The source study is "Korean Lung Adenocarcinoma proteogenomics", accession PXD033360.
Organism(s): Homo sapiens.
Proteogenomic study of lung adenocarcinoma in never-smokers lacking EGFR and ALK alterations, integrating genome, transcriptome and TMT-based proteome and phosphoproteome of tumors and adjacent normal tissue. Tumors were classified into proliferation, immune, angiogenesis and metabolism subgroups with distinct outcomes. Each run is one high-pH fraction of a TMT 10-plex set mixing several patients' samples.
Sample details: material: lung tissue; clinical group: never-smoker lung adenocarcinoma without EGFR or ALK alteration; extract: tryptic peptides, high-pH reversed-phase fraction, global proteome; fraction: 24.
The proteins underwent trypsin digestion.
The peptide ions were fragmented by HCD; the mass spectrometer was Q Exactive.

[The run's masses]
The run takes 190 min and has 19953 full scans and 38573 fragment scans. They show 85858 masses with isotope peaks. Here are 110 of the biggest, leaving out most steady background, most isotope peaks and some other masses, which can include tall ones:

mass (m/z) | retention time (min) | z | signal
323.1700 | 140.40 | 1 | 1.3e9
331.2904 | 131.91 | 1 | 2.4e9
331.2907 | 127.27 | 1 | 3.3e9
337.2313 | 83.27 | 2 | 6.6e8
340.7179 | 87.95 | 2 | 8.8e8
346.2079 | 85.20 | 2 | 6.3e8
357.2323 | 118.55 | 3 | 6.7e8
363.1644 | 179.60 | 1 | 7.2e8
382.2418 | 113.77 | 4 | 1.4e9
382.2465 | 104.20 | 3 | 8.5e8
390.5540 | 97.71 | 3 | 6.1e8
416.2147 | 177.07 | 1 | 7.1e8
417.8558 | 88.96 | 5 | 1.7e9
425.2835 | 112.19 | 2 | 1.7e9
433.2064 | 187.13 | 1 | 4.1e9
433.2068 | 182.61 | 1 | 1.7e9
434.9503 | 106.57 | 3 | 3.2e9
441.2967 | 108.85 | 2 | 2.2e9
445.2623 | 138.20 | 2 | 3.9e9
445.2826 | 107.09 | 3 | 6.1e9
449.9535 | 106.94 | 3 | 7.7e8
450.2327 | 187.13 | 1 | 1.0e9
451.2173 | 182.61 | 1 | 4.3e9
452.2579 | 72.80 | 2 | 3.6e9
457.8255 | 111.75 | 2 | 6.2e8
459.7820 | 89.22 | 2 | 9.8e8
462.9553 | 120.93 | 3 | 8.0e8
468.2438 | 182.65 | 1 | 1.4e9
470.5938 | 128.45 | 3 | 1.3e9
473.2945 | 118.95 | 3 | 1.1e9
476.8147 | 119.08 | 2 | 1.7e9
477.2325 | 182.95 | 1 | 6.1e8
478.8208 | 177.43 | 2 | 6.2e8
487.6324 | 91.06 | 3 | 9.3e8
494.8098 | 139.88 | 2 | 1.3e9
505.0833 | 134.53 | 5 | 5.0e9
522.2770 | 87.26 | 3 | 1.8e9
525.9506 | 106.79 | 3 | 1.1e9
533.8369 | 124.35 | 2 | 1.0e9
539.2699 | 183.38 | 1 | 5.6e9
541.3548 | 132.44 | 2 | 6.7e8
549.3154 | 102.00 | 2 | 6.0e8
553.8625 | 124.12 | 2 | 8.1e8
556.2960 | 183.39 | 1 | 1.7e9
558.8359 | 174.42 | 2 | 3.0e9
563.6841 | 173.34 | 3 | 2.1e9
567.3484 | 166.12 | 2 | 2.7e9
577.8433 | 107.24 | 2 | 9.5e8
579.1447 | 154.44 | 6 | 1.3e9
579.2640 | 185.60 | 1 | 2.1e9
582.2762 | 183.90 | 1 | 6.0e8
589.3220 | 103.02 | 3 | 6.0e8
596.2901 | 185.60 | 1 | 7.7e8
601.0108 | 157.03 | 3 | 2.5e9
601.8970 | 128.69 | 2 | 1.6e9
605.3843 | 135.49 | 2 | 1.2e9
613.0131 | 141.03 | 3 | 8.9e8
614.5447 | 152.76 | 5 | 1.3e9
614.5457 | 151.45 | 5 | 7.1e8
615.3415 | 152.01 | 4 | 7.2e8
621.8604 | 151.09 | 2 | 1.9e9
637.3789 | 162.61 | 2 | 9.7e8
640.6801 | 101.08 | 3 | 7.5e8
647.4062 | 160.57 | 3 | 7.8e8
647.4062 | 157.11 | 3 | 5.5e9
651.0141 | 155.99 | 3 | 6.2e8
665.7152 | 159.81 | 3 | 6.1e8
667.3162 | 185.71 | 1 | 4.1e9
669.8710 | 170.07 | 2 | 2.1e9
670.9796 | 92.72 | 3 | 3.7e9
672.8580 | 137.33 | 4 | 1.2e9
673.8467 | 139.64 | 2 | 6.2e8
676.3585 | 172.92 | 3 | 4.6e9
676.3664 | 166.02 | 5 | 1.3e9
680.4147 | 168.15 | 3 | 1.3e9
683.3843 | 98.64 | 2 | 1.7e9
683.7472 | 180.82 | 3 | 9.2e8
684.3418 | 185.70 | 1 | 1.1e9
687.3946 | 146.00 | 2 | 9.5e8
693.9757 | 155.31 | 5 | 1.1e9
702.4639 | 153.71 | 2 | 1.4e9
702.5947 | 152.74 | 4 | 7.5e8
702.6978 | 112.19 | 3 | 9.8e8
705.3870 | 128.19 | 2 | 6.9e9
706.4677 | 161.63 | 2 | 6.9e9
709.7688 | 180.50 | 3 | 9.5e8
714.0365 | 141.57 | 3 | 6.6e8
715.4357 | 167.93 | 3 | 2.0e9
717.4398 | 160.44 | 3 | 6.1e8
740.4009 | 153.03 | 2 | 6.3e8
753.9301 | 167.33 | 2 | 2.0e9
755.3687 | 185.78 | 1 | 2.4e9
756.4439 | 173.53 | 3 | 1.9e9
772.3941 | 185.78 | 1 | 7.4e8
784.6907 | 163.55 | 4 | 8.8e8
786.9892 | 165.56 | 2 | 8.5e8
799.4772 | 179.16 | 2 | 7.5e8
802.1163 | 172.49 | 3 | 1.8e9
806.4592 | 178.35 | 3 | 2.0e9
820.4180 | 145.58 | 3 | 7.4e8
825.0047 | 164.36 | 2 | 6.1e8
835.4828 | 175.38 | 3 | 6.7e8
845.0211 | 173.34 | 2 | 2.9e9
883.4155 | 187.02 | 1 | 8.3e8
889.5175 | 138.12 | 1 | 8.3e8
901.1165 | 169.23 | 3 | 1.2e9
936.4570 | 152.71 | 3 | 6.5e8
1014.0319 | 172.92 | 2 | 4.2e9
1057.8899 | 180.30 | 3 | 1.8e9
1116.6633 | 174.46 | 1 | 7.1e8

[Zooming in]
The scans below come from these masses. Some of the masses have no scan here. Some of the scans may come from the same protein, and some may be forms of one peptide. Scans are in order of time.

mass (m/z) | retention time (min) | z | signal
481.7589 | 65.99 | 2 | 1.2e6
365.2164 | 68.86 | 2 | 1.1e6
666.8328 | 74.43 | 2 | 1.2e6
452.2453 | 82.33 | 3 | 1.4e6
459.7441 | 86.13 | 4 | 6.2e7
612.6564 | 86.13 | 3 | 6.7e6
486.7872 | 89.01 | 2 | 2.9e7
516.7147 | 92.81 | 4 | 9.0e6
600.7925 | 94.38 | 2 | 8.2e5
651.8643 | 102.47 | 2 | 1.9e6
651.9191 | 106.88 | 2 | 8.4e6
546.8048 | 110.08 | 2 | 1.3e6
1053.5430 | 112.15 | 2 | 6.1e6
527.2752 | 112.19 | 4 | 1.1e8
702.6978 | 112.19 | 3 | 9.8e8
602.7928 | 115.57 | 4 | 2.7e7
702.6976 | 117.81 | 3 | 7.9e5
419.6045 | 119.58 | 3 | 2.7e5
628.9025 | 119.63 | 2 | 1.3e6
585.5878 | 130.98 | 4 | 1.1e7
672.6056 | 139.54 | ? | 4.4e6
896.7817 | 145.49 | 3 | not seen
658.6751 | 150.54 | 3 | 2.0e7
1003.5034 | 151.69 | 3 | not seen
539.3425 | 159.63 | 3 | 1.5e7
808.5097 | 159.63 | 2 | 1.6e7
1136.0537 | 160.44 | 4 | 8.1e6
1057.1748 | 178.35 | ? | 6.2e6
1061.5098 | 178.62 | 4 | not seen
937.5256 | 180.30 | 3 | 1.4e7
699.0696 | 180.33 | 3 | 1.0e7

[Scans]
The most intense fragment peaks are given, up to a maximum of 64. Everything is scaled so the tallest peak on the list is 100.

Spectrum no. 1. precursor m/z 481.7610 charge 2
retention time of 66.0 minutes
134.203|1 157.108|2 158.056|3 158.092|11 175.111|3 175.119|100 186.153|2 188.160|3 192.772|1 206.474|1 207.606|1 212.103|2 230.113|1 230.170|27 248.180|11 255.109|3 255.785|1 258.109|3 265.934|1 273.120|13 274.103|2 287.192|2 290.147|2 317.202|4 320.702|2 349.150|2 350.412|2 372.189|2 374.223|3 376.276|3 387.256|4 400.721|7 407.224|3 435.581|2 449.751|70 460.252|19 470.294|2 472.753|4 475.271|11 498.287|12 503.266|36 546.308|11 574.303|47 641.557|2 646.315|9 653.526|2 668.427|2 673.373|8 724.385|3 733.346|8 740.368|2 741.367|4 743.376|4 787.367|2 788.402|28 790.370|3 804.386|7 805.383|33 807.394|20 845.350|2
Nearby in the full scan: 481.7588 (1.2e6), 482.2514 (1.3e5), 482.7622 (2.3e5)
Best candidate: (tmt)-SGEAVDR
Chance of being right: 98%
Peaks accounted for: 157.11 = y1-H2O+ | 158.09 = y1-NH3+ | 175.12 = y1+ | 230.17 = tag ion | 258.11 = int. GEA | 273.12 = y2-NH3+ | 290.15 = y2+ | 317.20 = b1+ | 372.19 = y3-NH3+ | 374.22 = b2+ | 460.25 = y4+ | 472.75 = precursor-H2O++ | 475.27 = a3+ | 503.27 = b3+ | 546.31 = a4+ | 574.30 = b4+ | 646.32 = y6+ | 673.37 = b5+ | 788.40 = b6+

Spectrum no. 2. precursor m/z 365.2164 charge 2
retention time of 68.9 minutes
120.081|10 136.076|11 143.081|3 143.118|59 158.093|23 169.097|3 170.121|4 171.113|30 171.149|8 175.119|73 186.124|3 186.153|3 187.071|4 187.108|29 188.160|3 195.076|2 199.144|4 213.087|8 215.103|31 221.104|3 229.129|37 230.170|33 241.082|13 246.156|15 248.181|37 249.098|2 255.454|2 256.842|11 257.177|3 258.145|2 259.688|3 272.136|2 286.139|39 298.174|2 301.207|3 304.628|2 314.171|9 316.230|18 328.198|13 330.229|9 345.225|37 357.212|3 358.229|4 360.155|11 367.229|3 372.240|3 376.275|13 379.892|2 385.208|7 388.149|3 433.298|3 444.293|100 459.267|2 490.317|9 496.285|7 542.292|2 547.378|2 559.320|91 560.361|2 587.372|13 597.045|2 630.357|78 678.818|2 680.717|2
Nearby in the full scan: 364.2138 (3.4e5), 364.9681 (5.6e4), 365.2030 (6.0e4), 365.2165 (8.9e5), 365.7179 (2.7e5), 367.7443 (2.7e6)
Best candidate: VADVVAR
Chance of being right: 99%
Peaks accounted for: 143.12 = a2+ | 158.09 = y1-NH3+ | 171.11 = b2+ | 171.15 = int. VV-CO | 175.12 = y1+ | 187.07 = int. AD | 187.11 = int. DV-CO | 199.14 = int. VV | 215.10 = int. DV | 229.13 = y2-NH3+ | 246.16 = y2+ | 258.15 = a3+ | 286.14 = b3+ | 314.17 = int. DVV | 328.20 = y3-NH3+ | 345.23 = y3+ | 357.21 = a4+ | 385.21 = b4+ | 444.29 = y4+ | 542.29 = y5-NH3+ | 559.32 = y5+ | 630.36 = y6+

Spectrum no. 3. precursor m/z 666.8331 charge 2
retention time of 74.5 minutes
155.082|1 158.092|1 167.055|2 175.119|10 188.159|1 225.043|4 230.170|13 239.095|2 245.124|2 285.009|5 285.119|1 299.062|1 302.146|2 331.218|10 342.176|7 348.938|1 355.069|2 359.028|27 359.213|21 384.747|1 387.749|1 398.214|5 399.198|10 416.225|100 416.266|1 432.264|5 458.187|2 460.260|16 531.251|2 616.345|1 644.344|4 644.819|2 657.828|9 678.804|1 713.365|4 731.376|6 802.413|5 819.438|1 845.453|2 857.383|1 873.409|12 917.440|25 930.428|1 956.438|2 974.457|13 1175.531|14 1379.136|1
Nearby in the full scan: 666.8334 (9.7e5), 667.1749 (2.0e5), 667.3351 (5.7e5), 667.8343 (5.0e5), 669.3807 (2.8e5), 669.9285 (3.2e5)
Best candidate: (tmt)-ETPSSAN(deam)GPSR
Chance of being right: 99%
Peaks accounted for: 155.08 = int. GP | 158.09 = y1-NH3+ | 175.12 = y1+ | 230.17 = tag ion | 245.12 = y2-NH3+ | 331.22 = a1+ | 342.18 = y3-NH3+ | 359.21 = b1+ | 398.21 = y4-H2O+ | 399.20 = y4-NH3+ | 416.23 = y4+ | 432.26 = a2+ | 458.19 = int. PSSAN(deam) | 460.26 = b2+ | 531.25 = y5+ | 644.34 = b4+ | 657.83 = precursor-H2O++ | 713.37 = b5-H2O+ | 731.38 = b5+ | 802.41 = b6+ | 873.41 = y9+ | 917.44 = b7+ | 974.46 = b8+

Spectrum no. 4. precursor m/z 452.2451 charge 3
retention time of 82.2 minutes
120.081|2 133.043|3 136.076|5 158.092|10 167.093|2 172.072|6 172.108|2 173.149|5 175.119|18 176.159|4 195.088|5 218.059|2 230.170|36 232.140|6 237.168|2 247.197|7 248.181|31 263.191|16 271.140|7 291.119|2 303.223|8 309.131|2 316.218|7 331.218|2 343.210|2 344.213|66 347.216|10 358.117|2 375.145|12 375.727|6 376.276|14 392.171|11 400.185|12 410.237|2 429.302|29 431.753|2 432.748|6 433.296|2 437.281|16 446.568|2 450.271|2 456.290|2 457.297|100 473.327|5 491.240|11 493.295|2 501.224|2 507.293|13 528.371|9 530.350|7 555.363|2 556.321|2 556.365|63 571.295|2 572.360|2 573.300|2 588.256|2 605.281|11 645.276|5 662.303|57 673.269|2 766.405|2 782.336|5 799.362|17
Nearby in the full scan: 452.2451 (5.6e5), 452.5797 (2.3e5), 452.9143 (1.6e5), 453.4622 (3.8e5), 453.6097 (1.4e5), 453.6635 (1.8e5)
Best candidate: (tmt)-NLVHGNVC(cam)GR
Chance of being right: 99%
Peaks accounted for: 133.04 = C(cam) immonium | 158.09 = y1-NH3+ | 167.09 = int. HG-CO | 172.07 = int. GN | 175.12 = y1+ | 195.09 = int. HG | 218.06 = int. C(cam)G | 230.17 = tag ion | 232.14 = y2+ | 271.14 = int. GNV | 309.13 = int. HGN | 316.22 = a1+ | 344.21 = b1+ | 347.22 = b4++ | 375.15 = y3-NH3+ | 375.73 = b5++ | 392.17 = y3+ | 400.19 = y7++ | 429.30 = a2+ | 432.75 = b6++ | 446.57 = precursor-NH3+++ | 457.30 = b2+ | 491.24 = y4+ | 528.37 = a3+ | 556.37 = b3+ | 588.26 = y5-NH3+ | 605.28 = y5+ | 645.28 = y6-NH3+ | 662.30 = y6+ | 782.34 = y7-NH3+ | 799.36 = y7+

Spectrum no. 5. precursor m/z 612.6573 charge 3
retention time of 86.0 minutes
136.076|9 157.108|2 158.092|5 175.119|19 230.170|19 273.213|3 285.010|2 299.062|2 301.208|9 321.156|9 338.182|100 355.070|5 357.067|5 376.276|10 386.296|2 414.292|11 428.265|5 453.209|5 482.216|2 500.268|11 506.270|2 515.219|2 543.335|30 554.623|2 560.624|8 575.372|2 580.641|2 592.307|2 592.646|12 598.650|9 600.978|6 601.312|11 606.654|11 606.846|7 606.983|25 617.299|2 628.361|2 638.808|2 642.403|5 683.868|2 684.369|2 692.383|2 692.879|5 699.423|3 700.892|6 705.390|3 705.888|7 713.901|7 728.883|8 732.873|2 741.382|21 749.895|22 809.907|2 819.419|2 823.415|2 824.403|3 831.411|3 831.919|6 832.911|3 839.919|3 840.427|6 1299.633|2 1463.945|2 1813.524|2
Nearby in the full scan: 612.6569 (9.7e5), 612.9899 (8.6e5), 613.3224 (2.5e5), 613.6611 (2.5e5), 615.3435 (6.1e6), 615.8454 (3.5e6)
Best candidate: (tmt)-AIEVGRENREDYR
Chance of being right: 99%
Peaks accounted for: 136.08 = Y immonium | 157.11 = y1-H2O+ | 158.09 = y1-NH3+ | 175.12 = y1+ | 230.17 = tag ion | 273.21 = a1+ | 301.21 = b1+ | 321.16 = y2-NH3+ | 338.18 = y2+ | 386.30 = a2+ | 414.29 = b2+ | 428.27 = b6++ | 453.21 = y3+ | 482.22 = y7-H2O++ | 515.22 = int. NRED | 543.34 = b3+ | 606.65 = precursor-H2O+++ | 606.98 = precursor-NH3+++ | 638.81 = y10-NH3++ | 642.40 = b4+ | 683.87 = b10-NH3++ | 684.37 = b10-NH3++ isotope | 692.38 = b10++ | 699.42 = b5+ | 741.38 = b11-NH3++ | 749.90 = b11++

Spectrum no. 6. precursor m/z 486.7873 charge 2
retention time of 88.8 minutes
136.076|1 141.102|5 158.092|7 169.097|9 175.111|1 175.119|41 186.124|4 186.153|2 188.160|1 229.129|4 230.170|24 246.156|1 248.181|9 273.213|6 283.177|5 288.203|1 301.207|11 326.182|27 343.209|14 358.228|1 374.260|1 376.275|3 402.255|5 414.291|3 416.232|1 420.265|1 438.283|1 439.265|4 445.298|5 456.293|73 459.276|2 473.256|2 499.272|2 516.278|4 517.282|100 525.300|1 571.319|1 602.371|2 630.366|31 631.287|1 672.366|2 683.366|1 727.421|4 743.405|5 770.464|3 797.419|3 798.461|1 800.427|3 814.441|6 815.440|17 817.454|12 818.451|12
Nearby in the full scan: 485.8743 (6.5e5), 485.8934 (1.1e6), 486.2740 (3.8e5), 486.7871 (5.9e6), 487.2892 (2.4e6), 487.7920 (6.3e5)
Best candidate: (tmt)-ATDLPAR
Chance of being right: 99%
Peaks accounted for: 141.10 = int. PA-CO | 158.09 = y1-NH3+ | 169.10 = int. PA | 175.12 = y1+ | 229.13 = y2-NH3+ | 230.17 = tag ion | 246.16 = y2+ | 273.21 = a1+ | 301.21 = b1+ | 326.18 = y3-NH3+ | 343.21 = y3+ | 374.26 = a2+ | 402.26 = b2+ | 438.28 = y4-H2O+ | 439.27 = y4-NH3+ | 456.29 = y4+ | 499.27 = b3-H2O+ | 517.28 = b3+ | 571.32 = y5+ | 602.37 = a4+ | 630.37 = b4+ | 672.37 = y6+ | 727.42 = b5+ | 770.46 = a6+ | 798.46 = b6+

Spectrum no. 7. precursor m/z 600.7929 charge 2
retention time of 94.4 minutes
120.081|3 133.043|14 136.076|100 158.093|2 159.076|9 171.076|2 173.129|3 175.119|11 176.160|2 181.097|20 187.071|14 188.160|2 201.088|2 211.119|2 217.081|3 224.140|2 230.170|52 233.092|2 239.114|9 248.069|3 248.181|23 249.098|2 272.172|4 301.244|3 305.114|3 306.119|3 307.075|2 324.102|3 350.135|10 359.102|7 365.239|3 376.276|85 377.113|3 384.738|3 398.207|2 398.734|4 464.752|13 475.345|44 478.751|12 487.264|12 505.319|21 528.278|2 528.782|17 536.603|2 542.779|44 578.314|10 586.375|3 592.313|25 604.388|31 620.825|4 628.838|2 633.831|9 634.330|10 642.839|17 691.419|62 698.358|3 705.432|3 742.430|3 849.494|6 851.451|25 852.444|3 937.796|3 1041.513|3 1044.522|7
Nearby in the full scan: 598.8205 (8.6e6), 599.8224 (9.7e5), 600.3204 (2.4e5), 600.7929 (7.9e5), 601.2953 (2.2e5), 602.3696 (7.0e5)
Best candidate: no peptide assigned

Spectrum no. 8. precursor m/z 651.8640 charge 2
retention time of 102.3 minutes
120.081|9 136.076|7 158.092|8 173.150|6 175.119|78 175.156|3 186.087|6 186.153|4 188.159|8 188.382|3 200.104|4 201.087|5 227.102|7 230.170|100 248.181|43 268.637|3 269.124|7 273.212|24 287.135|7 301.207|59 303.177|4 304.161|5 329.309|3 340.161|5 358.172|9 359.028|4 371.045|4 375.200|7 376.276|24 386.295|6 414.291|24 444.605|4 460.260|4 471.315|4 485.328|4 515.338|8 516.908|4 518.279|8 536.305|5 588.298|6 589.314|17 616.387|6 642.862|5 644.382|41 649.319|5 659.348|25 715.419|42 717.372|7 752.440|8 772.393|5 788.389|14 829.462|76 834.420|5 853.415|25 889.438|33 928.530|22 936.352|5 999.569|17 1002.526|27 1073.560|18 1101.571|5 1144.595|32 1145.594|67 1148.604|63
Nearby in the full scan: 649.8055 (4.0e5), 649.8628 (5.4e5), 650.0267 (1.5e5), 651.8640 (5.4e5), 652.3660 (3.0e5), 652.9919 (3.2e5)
Best candidate: (tmt)-AITEANVAER
Chance of being right: 99%
Peaks accounted for: 158.09 = y1-NH3+ | 175.12 = y1+ | 186.09 = int. AN | 201.09 = int. EA | 230.17 = tag ion | 273.21 = a1+ | 287.14 = y2-NH3+ | 301.21 = b1+ | 304.16 = y2+ | 358.17 = y3-NH3+ | 375.20 = y3+ | 386.30 = a2+ | 414.29 = b2+ | 515.34 = b3+ | 616.39 = a4+ | 642.86 = precursor-H2O++ | 644.38 = b4+ | 659.35 = y6+ | 715.42 = b5+ | 788.39 = y7+ | 829.46 = b6+ | 889.44 = y8+ | 928.53 = b7+ | 999.57 = b8+ | 1002.53 = y9+

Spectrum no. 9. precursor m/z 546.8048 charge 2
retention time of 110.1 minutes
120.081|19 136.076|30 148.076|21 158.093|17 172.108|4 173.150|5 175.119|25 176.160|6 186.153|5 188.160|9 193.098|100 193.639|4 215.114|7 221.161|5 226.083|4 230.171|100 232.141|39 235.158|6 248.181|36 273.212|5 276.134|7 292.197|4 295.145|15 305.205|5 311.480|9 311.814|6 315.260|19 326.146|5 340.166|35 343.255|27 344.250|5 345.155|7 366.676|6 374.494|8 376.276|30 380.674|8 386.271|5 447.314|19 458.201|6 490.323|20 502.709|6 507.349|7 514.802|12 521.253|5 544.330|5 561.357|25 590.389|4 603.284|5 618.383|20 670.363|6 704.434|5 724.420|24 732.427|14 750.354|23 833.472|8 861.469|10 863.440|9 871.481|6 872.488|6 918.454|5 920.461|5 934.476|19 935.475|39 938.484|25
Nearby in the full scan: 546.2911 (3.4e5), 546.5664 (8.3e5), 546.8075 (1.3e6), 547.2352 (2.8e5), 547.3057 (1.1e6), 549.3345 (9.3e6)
Best candidate: (tmt)-IFQNEGR
Chance of being right: 99%
Peaks accounted for: 120.08 = F immonium | 158.09 = y1-NH3+ | 175.12 = y1+ | 215.11 = y2-NH3+ | 230.17 = tag ion | 232.14 = y2+ | 315.26 = a1+ | 343.26 = b1+ | 366.68 = y6-H2O++ | 458.20 = y4-NH3+ | 490.32 = b2+ | 590.39 = a3+ | 603.28 = y5+ | 618.38 = b3+ | 704.43 = a4+ | 732.43 = b4+ | 750.35 = y6+ | 833.47 = a5+ | 861.47 = b5+

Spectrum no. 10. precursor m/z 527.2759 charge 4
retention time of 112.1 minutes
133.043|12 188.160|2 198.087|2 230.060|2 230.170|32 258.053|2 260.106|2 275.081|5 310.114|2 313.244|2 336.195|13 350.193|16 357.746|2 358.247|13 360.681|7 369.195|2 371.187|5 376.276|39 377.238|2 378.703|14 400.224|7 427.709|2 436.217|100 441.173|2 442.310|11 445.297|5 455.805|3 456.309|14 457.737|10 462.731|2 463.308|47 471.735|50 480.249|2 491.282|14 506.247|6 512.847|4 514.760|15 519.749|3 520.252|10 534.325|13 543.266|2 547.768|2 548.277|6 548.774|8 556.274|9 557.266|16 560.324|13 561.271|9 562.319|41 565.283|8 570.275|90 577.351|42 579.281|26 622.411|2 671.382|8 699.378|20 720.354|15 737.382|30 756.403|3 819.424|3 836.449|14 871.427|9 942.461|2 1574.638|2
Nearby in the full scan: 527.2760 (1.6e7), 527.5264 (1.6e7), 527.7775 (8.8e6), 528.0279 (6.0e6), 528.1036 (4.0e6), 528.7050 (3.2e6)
Best candidate: (tmt)-FNAHGDANTIVC(cam)NSK(tmt)
Chance of being right: 99%
Peaks accounted for: 133.04 = C(cam) immonium | 230.17 = tag ion | 260.11 = int. VC(cam) | 275.08 = int. C(cam)N | 310.11 = int. HGD | 350.19 = b4++ | 360.68 = y4-NH3++ | 369.20 = y4++ | 376.28 = y1+ | 377.24 = b1+ | 378.70 = b5++ | 436.22 = b6++ | 445.30 = y2-H2O+ | 462.73 = b7-H2O++ | 463.31 = y2+ | 471.74 = b7++ | 491.28 = b2+ | 519.75 = b8-H2O++ | 534.33 = a3+ | 560.32 = y3-NH3+ | 562.32 = b3+ | 570.28 = b9-H2O++ | 577.35 = y3+ | 579.28 = b9++ | 671.38 = a4+ | 699.38 = b4+ | 720.35 = y4-NH3+ | 737.38 = y4+ | 756.40 = b5+ | 819.42 = y5-NH3+ | 836.45 = y5+ | 871.43 = b6+ | 942.46 = b7+

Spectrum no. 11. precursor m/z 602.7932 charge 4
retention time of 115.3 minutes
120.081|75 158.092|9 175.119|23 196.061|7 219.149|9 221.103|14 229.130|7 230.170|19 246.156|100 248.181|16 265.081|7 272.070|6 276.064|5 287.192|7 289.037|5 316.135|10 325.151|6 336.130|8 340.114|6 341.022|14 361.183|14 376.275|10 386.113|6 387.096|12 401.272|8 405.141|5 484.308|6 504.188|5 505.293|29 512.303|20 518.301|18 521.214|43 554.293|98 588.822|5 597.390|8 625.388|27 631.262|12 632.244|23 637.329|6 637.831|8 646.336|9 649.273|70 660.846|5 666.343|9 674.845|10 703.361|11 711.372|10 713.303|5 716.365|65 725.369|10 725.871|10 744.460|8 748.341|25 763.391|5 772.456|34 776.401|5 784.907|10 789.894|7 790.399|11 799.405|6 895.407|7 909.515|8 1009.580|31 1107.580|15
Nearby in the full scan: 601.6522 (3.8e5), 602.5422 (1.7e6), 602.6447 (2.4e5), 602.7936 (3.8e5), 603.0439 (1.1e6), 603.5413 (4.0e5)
Best candidate: (tmt)-GPQLFHM(ox)DPSGTFVQC(cam)DAR
Chance of being right: 90%
Peaks accounted for: 120.08 = F immonium | 158.09 = y1-NH3+ | 175.12 = y1+ | 229.13 = y2-NH3+ | 230.17 = tag ion | 246.16 = y2+ | 276.06 = int. C(cam)D | 287.19 = b1+ | 316.14 = y5-H2O++ | 361.18 = y3+ | 484.31 = a3+ | 504.19 = y4-NH3+ | 512.30 = b3+ | 521.21 = y4+ | 597.39 = a4+ | 625.39 = b4+ | 631.26 = y5-H2O+ | 632.24 = y5-NH3+ | 649.27 = y5+ | 744.46 = a5+ | 748.34 = y6+ | 772.46 = b5+ | 895.41 = y7+ | 909.52 = b6+ | 1107.58 = b8-CH4SO+

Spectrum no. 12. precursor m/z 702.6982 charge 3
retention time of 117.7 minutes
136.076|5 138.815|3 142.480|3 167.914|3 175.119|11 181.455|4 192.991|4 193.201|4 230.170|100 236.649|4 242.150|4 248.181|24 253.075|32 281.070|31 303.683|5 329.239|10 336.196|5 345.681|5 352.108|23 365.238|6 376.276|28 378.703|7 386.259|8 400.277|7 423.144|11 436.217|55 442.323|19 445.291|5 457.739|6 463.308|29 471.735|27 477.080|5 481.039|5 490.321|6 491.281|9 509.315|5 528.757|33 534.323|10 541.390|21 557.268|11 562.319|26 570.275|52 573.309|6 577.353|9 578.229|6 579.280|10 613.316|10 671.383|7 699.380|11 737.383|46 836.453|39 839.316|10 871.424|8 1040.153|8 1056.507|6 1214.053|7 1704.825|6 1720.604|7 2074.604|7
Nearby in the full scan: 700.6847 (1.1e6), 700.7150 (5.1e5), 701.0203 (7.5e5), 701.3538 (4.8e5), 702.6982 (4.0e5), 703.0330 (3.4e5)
Same neutral mass as scan 10, at another charge, but 6 min later. The peaks in common include that scan's b6++, b7++, b9++, y1+, y2+, y3+, y4+ and y5+.
Best candidate: (tmt)-FNAHGDANTIVC(cam)NSK(tmt)
Chance of being right: 99%
Peaks accounted for: 230.17 = tag ion | 376.28 = y1+ | 378.70 = b5++ | 436.22 = b6++ | 463.31 = y2+ | 471.74 = b7++ | 491.28 = b2+ | 528.76 = b8++ | 534.32 = a3+ | 562.32 = b3+ | 570.28 = b9-H2O++ | 577.35 = y3+ | 579.28 = b9++ | 671.38 = a4+ | 699.38 = b4+ | 737.38 = y4+ | 836.45 = y5+ | 871.42 = b6+ | 1056.51 = b8+

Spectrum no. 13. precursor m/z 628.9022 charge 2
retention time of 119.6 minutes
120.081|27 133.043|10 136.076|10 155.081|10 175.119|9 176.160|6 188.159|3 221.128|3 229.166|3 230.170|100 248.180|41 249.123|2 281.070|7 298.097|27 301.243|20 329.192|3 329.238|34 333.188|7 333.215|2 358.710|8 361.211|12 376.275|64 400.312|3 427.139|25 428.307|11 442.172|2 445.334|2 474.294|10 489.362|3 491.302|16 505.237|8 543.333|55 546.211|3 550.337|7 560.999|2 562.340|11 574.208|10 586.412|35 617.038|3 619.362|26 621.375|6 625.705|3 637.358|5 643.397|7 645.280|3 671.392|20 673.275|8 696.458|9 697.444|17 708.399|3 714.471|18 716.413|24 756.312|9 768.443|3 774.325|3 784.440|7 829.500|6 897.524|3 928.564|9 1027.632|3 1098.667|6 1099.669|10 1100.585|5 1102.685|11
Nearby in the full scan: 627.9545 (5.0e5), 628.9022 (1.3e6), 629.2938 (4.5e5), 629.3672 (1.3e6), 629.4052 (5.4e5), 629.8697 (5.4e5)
Best candidate: (tmt)-VVDQPLK(tmt)
Chance of being right: 99%
Peaks accounted for: 230.17 = tag ion | 301.24 = a1+ | 329.24 = b1+ | 376.28 = y1+ | 400.31 = a2+ | 428.31 = b2+ | 489.36 = y2+ | 543.33 = b3+ | 586.41 = y3+ | 643.40 = a4+ | 671.39 = b4+ | 696.46 = y4-H2O+ | 697.44 = y4-NH3+ | 714.47 = y4+ | 768.44 = b5+ | 829.50 = y5+ | 928.56 = y6+
Likely interfering peptide: (tmt)-MIYASSK(tmt), charge 2, m/z 629.37; its peaks: 474.29 = b2+ | 550.34 = y3+ | 621.38 = y4+ | 637.36 = b3+ | 708.40 = b4+ | 784.44 = y5+ | 897.52 = y6+

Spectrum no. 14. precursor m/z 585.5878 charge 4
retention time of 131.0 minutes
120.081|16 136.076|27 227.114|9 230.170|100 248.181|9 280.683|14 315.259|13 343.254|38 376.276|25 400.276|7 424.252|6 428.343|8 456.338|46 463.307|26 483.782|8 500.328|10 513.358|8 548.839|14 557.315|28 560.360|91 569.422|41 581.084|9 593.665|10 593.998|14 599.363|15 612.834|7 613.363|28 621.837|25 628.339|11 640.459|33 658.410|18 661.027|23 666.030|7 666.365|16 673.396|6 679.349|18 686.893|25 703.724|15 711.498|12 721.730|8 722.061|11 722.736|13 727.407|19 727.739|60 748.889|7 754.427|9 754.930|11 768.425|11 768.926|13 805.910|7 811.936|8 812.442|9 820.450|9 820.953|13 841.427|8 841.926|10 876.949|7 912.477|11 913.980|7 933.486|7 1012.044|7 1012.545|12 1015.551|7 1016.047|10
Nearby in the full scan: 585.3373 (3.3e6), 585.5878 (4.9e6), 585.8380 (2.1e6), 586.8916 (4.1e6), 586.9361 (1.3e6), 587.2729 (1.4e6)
Best candidate: (tmt)-LILAANRDEFYSRPSK(tmt) as its M+1 isotope
Chance of being right: 99%
Peaks accounted for: 120.08 = F immonium | 136.08 = Y immonium | 230.17 = tag ion | 280.68 = y3++ | 315.26 = a1+ | 343.25 = b1+ | 376.28 = y1+ | 428.34 = a2+ | 456.34 = b2+ | 463.31 = y2+ | 483.78 = y6++ | 548.84 = b8++ | 557.32 = y7++ | 560.36 = y3+ | 569.42 = b3+ | 581.08 = precursor-NH3++++ | 593.67 = b13+++ | 594.00 = b13+++ isotope | 612.83 = y8-H2O++ | 613.36 = b9++ | 621.84 = y8++ | 628.34 = y14+++ | 640.46 = b4+ | 666.03 = y15+++ | 666.37 = y15+++ isotope | 679.35 = y9++ | 686.89 = b10++ | 711.50 = b5+ | 748.89 = y10-NH3++ | 768.43 = b11++ | 768.93 = b11++ isotope | 805.91 = y11-NH3++ | 811.94 = b12++ | 812.44 = b12++ isotope | 841.43 = y12-NH3++ | 841.93 = y12-NH3++ isotope | 876.95 = y13-NH3++ | 933.49 = y14-NH3++

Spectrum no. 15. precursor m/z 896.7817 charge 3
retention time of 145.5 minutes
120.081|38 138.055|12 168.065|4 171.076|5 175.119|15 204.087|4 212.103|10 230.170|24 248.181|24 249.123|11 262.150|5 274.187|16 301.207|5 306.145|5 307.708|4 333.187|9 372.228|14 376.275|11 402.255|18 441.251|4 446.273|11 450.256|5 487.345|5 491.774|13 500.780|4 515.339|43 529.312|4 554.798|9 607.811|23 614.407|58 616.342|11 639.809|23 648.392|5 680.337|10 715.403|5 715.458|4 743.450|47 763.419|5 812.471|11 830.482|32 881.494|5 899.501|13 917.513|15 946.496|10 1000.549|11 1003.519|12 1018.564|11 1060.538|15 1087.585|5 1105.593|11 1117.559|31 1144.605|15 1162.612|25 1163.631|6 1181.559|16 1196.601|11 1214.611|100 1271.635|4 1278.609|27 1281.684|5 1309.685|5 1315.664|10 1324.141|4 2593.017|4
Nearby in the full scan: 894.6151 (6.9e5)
Best candidate: (tmt)-ATLVESSTSGFTPGGGGSSVSM(ox)IASR
Chance of being right: 99%
Peaks accounted for: 120.08 = F immonium | 175.12 = y1+ | 212.10 = int. PGG | 230.17 = tag ion | 249.12 = int. FT | 262.15 = y2+ | 301.21 = b1+ | 306.15 = int. GFT | 333.19 = y3+ | 402.26 = b2+ | 446.27 = y4+ | 487.35 = a3+ | 515.34 = b3+ | 529.31 = y5-CH4SO+ | 607.81 = y14-CH4SO++ | 614.41 = b4+ | 616.34 = y6-CH4SO+ | 639.81 = y14++ | 680.34 = y6+ | 715.46 = a5+ | 743.45 = b5+ | 812.47 = b6-H2O+ | 830.48 = b6+ | 899.50 = b7-H2O+ | 917.51 = b7+ | 946.50 = y10-CH4SO+ | 1000.55 = b8-H2O+ | 1003.52 = y11-CH4SO+ | 1018.56 = b8+ | 1060.54 = y12-CH4SO+ | 1087.59 = b9-H2O+ | 1105.59 = b9+ | 1117.56 = y13-CH4SO+ | 1144.61 = b10-H2O+ | 1162.61 = b10+ | 1181.56 = y13+ | 1214.61 = y14-CH4SO+ | 1278.61 = y14+ | 1281.68 = a11+ | 1309.69 = b11+ | 1315.66 = y15-CH4SO+

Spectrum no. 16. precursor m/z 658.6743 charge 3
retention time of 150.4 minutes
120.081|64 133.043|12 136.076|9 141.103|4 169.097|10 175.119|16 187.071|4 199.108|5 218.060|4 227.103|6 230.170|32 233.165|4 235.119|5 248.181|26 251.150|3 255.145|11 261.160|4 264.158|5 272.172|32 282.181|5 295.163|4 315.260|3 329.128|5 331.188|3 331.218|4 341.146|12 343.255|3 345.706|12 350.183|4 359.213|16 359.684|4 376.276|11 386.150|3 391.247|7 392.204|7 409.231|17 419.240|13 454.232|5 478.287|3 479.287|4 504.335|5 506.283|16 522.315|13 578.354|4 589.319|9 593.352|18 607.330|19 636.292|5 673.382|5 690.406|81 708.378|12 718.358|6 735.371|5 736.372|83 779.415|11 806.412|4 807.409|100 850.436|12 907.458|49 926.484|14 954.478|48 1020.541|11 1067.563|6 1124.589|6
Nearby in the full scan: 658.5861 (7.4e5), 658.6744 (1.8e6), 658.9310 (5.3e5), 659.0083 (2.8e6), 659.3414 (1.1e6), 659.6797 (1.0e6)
Best candidate: (tmt)-EFTEAFLGC(cam)PAIHPR
Chance of being right: 99%
Peaks accounted for: 120.08 = F immonium | 133.04 = C(cam) immonium | 141.10 = int. PA-CO | 169.10 = int. PA | 175.12 = y1+ | 218.06 = int. GC(cam) | 230.17 = tag ion | 233.17 = int. FL-CO | 235.12 = int. HP | 251.15 = int. IH | 255.15 = y2-NH3+ | 261.16 = int. FL | 272.17 = y2+ | 282.18 = int. PAI | 329.13 = int. C(cam)PA | 331.22 = a1+ | 345.71 = y6++ | 359.21 = b1+ | 386.15 = int. GC(cam)PA | 392.20 = y3-NH3+ | 409.23 = y3+ | 419.24 = int. PAIH | 454.23 = y8++ | 478.29 = a2+ | 506.28 = b2+ | 522.32 = y4+ | 589.32 = b3-H2O+ | 593.35 = y5+ | 607.33 = b3+ | 673.38 = y6-NH3+ | 690.41 = y6+ | 708.38 = a4+ | 718.36 = b4-H2O+ | 736.37 = b4+ | 779.42 = a5+ | 807.41 = b5+ | 850.44 = y7+ | 907.46 = y8+ | 926.48 = a6+ | 954.48 = b6+ | 1020.54 = y9+ | 1067.56 = b7+ | 1124.59 = b8+

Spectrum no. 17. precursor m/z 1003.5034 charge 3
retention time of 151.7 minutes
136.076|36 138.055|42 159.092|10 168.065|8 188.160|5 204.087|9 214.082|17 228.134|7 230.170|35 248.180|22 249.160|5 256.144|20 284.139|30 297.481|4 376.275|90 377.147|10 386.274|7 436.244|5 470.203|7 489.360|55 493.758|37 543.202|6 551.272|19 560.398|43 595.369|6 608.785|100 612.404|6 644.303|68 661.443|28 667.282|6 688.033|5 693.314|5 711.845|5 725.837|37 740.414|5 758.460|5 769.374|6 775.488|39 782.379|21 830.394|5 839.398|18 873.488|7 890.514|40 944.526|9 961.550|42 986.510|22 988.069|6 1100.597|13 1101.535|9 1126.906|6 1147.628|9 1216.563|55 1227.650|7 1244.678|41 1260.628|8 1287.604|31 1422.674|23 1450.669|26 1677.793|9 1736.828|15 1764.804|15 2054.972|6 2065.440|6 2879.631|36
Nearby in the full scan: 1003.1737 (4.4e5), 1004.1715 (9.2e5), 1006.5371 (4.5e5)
Best candidate: (tmt)-RLEENDDDAYLNSPWADNTALK(tmt)
Chance of being right: 99%
Peaks accounted for: 136.08 = Y immonium | 159.09 = W immonium | 228.13 = int. LN | 230.17 = tag ion | 256.14 = int. PW-CO | 284.14 = int. PW | 376.28 = y1+ | 386.27 = b1+ | 436.24 = b5++ | 470.20 = int. PWAD | 489.36 = y2+ | 493.76 = b6++ | 551.27 = b7++ | 560.40 = y3+ | 608.79 = b8++ | 644.30 = b9++ | 661.44 = y4+ | 725.84 = b10++ | 740.41 = b4-NH3+ | 758.46 = y5-NH3+ | 775.49 = y5+ | 782.38 = b11++ | 830.39 = b12-H2O++ | 839.40 = b12++ | 873.49 = y6-NH3+ | 890.51 = y6+ | 944.53 = y7-NH3+ | 961.55 = y7+ | 986.51 = b6+ | 1101.54 = b7+ | 1147.63 = y8+ | 1216.56 = b8+ | 1227.65 = y9-NH3+ | 1244.68 = y9+ | 1287.60 = b9+ | 1422.67 = a10+ | 1450.67 = b10+ | 1677.79 = b12+

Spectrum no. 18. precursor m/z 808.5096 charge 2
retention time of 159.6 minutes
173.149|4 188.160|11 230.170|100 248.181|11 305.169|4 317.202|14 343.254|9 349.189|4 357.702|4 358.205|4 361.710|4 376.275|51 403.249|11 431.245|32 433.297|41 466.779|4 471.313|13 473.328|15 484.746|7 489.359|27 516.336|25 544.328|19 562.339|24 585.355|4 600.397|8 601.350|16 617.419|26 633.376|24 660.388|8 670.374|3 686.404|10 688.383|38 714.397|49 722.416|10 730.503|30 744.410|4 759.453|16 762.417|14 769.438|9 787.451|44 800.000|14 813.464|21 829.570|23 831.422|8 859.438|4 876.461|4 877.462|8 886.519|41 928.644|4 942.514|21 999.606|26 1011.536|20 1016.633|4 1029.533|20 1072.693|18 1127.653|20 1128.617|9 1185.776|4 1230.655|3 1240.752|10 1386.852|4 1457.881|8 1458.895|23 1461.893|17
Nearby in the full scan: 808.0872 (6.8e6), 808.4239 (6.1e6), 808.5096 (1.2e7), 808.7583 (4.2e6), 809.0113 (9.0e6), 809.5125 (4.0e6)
Best candidate: (tmt)-SNLGSVVLQLK(tmt)
Chance of being right: 99%
Peaks accounted for: 230.17 = tag ion | 317.20 = b1+ | 376.28 = y1+ | 403.25 = a2+ | 431.25 = b2+ | 489.36 = y2+ | 516.34 = a3+ | 544.33 = b3+ | 600.40 = y3-NH3+ | 601.35 = b4+ | 617.42 = y3+ | 660.39 = a5+ | 670.37 = b5-H2O+ | 688.38 = b5+ | 730.50 = y4+ | 759.45 = a6+ | 769.44 = b6-H2O+ | 787.45 = b6+ | 800.00 = precursor-NH3++ | 829.57 = y5+ | 886.52 = b7+ | 928.64 = y6+ | 999.61 = b8+ | 1072.69 = y8+ | 1127.65 = b9+ | 1185.78 = y9+ | 1240.75 = b10+

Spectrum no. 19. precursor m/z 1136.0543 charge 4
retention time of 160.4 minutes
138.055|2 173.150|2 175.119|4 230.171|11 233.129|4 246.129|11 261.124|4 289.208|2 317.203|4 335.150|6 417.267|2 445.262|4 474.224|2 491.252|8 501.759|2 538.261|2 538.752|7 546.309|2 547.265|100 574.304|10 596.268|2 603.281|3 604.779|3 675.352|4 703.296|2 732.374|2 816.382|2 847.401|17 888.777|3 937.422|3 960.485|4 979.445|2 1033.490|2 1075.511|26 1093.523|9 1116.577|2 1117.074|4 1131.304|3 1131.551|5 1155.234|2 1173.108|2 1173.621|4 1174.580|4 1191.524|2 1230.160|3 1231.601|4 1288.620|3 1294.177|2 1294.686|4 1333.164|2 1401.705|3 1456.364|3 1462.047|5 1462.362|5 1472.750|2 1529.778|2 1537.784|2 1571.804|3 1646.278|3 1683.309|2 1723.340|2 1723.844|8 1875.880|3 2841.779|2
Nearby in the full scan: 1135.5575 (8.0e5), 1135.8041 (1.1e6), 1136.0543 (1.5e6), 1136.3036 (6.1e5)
Best candidate: (tmt)-SQETGDLDVGGLQETDK(tmt)IIEVEEEQEDPYLNDRC(cam)R as its M+3 isotope
Chance of being right: 75%
Alternatives: (tmt)-SQETGDLDVGGLQETDK(tmt)IIEVEEEQ(deam)EDPYLNDRC(cam)R as its M+2 isotope [25%]
The extra dalton could be deamidation or an isotope peak.
Peaks accounted for under the best match: 175.12 = y1+ | 230.17 = tag ion | 233.13 = int. PY-CO | 246.13 = y3++ | 261.12 = int. PY | 289.21 = a1+ | 317.20 = b1+ | 335.15 = y2+ | 417.27 = a2+ | 445.26 = b2+ | 474.22 = y3-NH3+ | 491.25 = y3+ | 538.26 = y8-H2O++ | 538.75 = y8-NH3++ | 546.31 = a3+ | 547.27 = y8++ | 574.30 = b3+ | 596.27 = y9-NH3++ | 603.28 = int. PYLND | 604.78 = y9++ | 675.35 = b4+ | 703.30 = y5-NH3+ | 732.37 = b5+ | 816.38 = y6-NH3+ | 847.40 = b6+ | 888.78 = y19+++ | 960.49 = b7+ | 979.45 = y7-NH3+ | 1075.51 = b8+ | 1093.52 = y8+ | 1116.58 = b17++ | 1117.07 = b17++ isotope | 1155.23 = y27+++ | 1173.11 = b18++ | 1174.58 = b9+ | 1191.52 = y9-NH3+ | 1231.60 = b10+ | 1288.62 = b11+ | 1294.18 = b20++ | 1294.69 = b20++ isotope | 1401.71 = b12+ | 1472.75 = b23++ | 1529.78 = b13+ | 1723.34 = b27++ | 1723.84 = y27-NH3++

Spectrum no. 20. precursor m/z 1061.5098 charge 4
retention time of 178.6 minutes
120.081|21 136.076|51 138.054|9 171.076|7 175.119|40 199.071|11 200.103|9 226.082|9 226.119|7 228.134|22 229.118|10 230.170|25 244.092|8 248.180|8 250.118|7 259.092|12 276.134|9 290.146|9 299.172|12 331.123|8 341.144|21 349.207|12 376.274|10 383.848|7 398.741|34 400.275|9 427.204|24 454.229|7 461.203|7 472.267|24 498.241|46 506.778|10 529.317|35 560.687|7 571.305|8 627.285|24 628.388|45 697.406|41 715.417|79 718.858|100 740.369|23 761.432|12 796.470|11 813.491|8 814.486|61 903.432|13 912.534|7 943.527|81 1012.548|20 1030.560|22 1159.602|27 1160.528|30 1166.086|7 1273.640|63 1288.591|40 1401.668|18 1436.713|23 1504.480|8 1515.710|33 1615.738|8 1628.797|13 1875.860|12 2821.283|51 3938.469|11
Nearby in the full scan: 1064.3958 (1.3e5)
Best candidate: (tmt)-LGEVSVESENYVQAVEEFQSC(cam)LNLQEQYLEAHDR as its M+1 isotope
Chance of being right: 98%
Peaks accounted for: 120.08 = F immonium | 136.08 = Y immonium | 175.12 = y1+ | 200.10 = int. QA | 226.08 = int. EN-H2O | 228.13 = int. VQ | 229.12 = int. EV | 230.17 = tag ion | 244.09 = int. EN | 259.09 = int. EE | 276.13 = int. FQ | 290.15 = y2+ | 299.17 = int. VQA | 331.12 = int. SEN | 400.28 = b2+ | 427.20 = y3+ | 498.24 = y4+ | 529.32 = b3+ | 627.29 = y5+ | 628.39 = b4+ | 697.41 = b5-H2O+ | 715.42 = b5+ | 740.37 = y6+ | 796.47 = b6-H2O+ | 814.49 = b6+ | 903.43 = y7+ | 943.53 = b7+ | 1012.55 = b8-H2O+ | 1030.56 = b8+ | 1159.60 = b9+ | 1160.53 = y9+ | 1273.64 = b10+ | 1288.59 = y10+ | 1401.67 = y11+ | 1436.71 = b11+ | 1515.71 = y12+ | 1628.80 = y13+ | 1875.86 = y15+

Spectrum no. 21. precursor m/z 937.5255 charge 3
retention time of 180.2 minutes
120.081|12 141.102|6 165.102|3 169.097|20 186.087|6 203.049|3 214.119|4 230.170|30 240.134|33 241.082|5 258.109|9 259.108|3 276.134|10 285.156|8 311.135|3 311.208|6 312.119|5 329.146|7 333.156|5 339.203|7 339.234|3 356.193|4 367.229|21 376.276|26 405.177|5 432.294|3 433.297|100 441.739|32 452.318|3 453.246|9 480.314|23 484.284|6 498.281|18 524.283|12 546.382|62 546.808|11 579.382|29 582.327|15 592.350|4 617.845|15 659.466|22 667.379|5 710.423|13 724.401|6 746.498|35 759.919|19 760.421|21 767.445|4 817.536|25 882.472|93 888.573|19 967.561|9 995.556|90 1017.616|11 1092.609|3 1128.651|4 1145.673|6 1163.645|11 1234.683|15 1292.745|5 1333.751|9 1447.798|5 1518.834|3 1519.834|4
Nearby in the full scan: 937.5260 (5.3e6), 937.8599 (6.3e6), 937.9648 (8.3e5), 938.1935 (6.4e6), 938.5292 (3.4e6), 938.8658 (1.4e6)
Best candidate: (tmt)-HLVMGDIPAAVNAFQEAASLLGK(tmt)
Chance of being right: 99%
Peaks accounted for: 120.08 = F immonium | 141.10 = int. PA-CO | 169.10 = int. PA | 186.09 = int. NA | 214.12 = int. VN | 230.17 = tag ion | 240.13 = int. PAA | 258.11 = int. QE | 276.13 = int. FQ | 285.16 = int. AVN | 311.14 = int. QEA-H2O | 329.15 = int. QEA | 333.16 = int. NAF | 339.20 = int. PAAV | 339.23 = a1+ | 356.19 = int. AAVN | 367.23 = b1+ | 376.28 = y1+ | 405.18 = int. FQE | 433.30 = y2+ | 441.74 = b6++ | 452.32 = a2+ | 453.25 = int. PAAVN | 480.31 = b2+ | 498.28 = b7++ | 524.28 = int. PAAVNA | 546.38 = y3+ | 546.81 = b8++ | 579.38 = b3+ | 582.33 = b9++ | 617.85 = b10++ | 659.47 = y4+ | 667.38 = b11++ | 710.42 = b4+ | 724.40 = b12++ | 746.50 = y5+ | 759.92 = b13++ | 760.42 = b13++ isotope | 767.45 = b5+ | 817.54 = y6+ | 882.47 = b6+ | 888.57 = y7+ | 967.56 = a7+ | 995.56 = b7+ | 1017.62 = y8+ | 1092.61 = b8+ | 1128.65 = y9-NH3+ | 1145.67 = y9+ | 1163.65 = b9+ | 1234.68 = b10+ | 1292.75 = y10+ | 1333.75 = b11+ | 1447.80 = b12+ | 1518.83 = b13+ | 1519.83 = b13+ isotope

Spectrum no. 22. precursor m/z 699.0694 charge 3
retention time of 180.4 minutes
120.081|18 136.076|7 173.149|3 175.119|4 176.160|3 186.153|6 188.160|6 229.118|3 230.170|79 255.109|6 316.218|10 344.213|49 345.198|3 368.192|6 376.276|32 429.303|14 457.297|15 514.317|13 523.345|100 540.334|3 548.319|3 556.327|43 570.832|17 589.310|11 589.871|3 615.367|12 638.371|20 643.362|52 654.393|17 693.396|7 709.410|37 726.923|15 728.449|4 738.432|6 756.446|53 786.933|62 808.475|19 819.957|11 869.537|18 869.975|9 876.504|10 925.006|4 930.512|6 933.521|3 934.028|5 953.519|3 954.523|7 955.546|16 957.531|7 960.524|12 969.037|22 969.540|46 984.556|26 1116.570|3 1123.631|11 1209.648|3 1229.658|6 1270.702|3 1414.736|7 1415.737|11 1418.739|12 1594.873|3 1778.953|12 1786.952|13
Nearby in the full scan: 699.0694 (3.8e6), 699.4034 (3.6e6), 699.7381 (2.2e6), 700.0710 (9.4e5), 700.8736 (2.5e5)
Best candidate: (tmt)-NLGELIDRFVADFK(tmt)
Chance of being right: 99%
Peaks accounted for: 120.08 = F immonium | 229.12 = int. ID | 230.17 = tag ion | 316.22 = a1+ | 344.21 = b1+ | 376.28 = y1+ | 429.30 = a2+ | 457.30 = b2+ | 514.32 = b3+ | 523.35 = y2+ | 556.33 = y7++ | 570.83 = b8++ | 615.37 = a4+ | 638.37 = y3+ | 643.36 = b4+ | 693.40 = precursor-NH3+++ | 709.41 = y4+ | 726.92 = y10++ | 728.45 = a5+ | 738.43 = b5-H2O+ | 756.45 = b5+ | 786.93 = b12++ | 808.48 = y5+ | 819.96 = y12++ | 869.54 = b6+ | 876.50 = y13++ | 955.55 = y6+ | 984.56 = b7+ | 1123.63 = b8-NH3+ | 1209.65 = y8-NH3+ | 1270.70 = b9-NH3+

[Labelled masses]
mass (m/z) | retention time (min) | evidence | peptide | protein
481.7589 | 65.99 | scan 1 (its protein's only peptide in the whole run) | (tmt)-SGEAVDR | CUL4A (rests on one peptide)
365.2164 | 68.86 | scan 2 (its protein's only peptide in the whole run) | VADVVAR | TOR4A (rests on one peptide)
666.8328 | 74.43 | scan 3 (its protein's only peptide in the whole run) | (tmt)-ETPSSAN(deam)GPSR | BAG3 (rests on one peptide)
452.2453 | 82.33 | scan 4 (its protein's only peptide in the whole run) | (tmt)-NLVHGNVC(cam)GR | TYK2 (rests on one peptide)
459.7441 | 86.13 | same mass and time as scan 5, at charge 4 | (tmt)-AIEVGRENREDYR | STIP1
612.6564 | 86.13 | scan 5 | (tmt)-AIEVGRENREDYR | STIP1
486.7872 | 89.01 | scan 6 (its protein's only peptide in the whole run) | (tmt)-ATDLPAR | RIMS1 (rests on one peptide)
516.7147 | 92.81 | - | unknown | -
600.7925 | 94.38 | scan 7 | unknown | -
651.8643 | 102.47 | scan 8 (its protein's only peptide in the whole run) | (tmt)-AITEANVAER | MAN2A2 (rests on one peptide)
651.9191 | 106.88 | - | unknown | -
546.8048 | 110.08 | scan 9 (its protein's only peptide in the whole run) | (tmt)-IFQNEGR | CROT (rests on one peptide)
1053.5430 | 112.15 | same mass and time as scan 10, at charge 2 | (tmt)-FNAHGDANTIVC(cam)NSK(tmt) | LGALS1
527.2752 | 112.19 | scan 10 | (tmt)-FNAHGDANTIVC(cam)NSK(tmt) | LGALS1
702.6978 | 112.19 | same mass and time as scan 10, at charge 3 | (tmt)-FNAHGDANTIVC(cam)NSK(tmt) | LGALS1
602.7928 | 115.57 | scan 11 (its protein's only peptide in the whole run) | (tmt)-GPQLFHM(ox)DPSGTFVQC(cam)DAR | PSMA5 (rests on one peptide)
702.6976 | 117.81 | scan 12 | (tmt)-FNAHGDANTIVC(cam)NSK(tmt) | LGALS1
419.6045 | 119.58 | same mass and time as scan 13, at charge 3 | (tmt)-VVDQPLK(tmt) | CDC73
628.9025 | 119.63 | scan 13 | (tmt)-VVDQPLK(tmt) | CDC73
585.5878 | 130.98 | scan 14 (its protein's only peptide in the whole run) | (tmt)-LILAANRDEFYSRPSK(tmt) as its M+1 isotope | TANGO2 (rests on one peptide)
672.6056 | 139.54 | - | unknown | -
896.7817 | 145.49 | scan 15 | (tmt)-ATLVESSTSGFTPGGGGSSVSM(ox)IASR | NASP
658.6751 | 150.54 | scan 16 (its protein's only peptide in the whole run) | (tmt)-EFTEAFLGC(cam)PAIHPR | PGLYRP2 (rests on one peptide)
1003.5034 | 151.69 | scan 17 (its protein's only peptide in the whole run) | (tmt)-RLEENDDDAYLNSPWADNTALK(tmt) | CFAP298 (rests on one peptide)
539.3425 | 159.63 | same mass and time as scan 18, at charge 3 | (tmt)-SNLGSVVLQLK(tmt) | DHX15
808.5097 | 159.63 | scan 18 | (tmt)-SNLGSVVLQLK(tmt) | DHX15
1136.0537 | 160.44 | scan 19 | (tmt)-SQETGDLDVGGLQETDK(tmt)IIEVEEEQEDPYLNDRC(cam)R as its M+3 isotope (uncertain) | FBLN1
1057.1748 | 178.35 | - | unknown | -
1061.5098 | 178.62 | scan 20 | (tmt)-LGEVSVESENYVQAVEEFQSC(cam)LNLQEQYLEAHDR as its M+1 isotope | NASP
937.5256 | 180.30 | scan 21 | (tmt)-HLVMGDIPAAVNAFQEAASLLGK(tmt) | NASP
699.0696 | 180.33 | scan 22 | (tmt)-NLGELIDRFVADFK(tmt) | VPS53

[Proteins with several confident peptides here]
- Scans 15, 20 and 21: 3 peptides of Nuclear autoantigenic sperm protein (NASP, P49321). These scans cover residues 53-75, 548-581 and 672-697 of its 788 residues.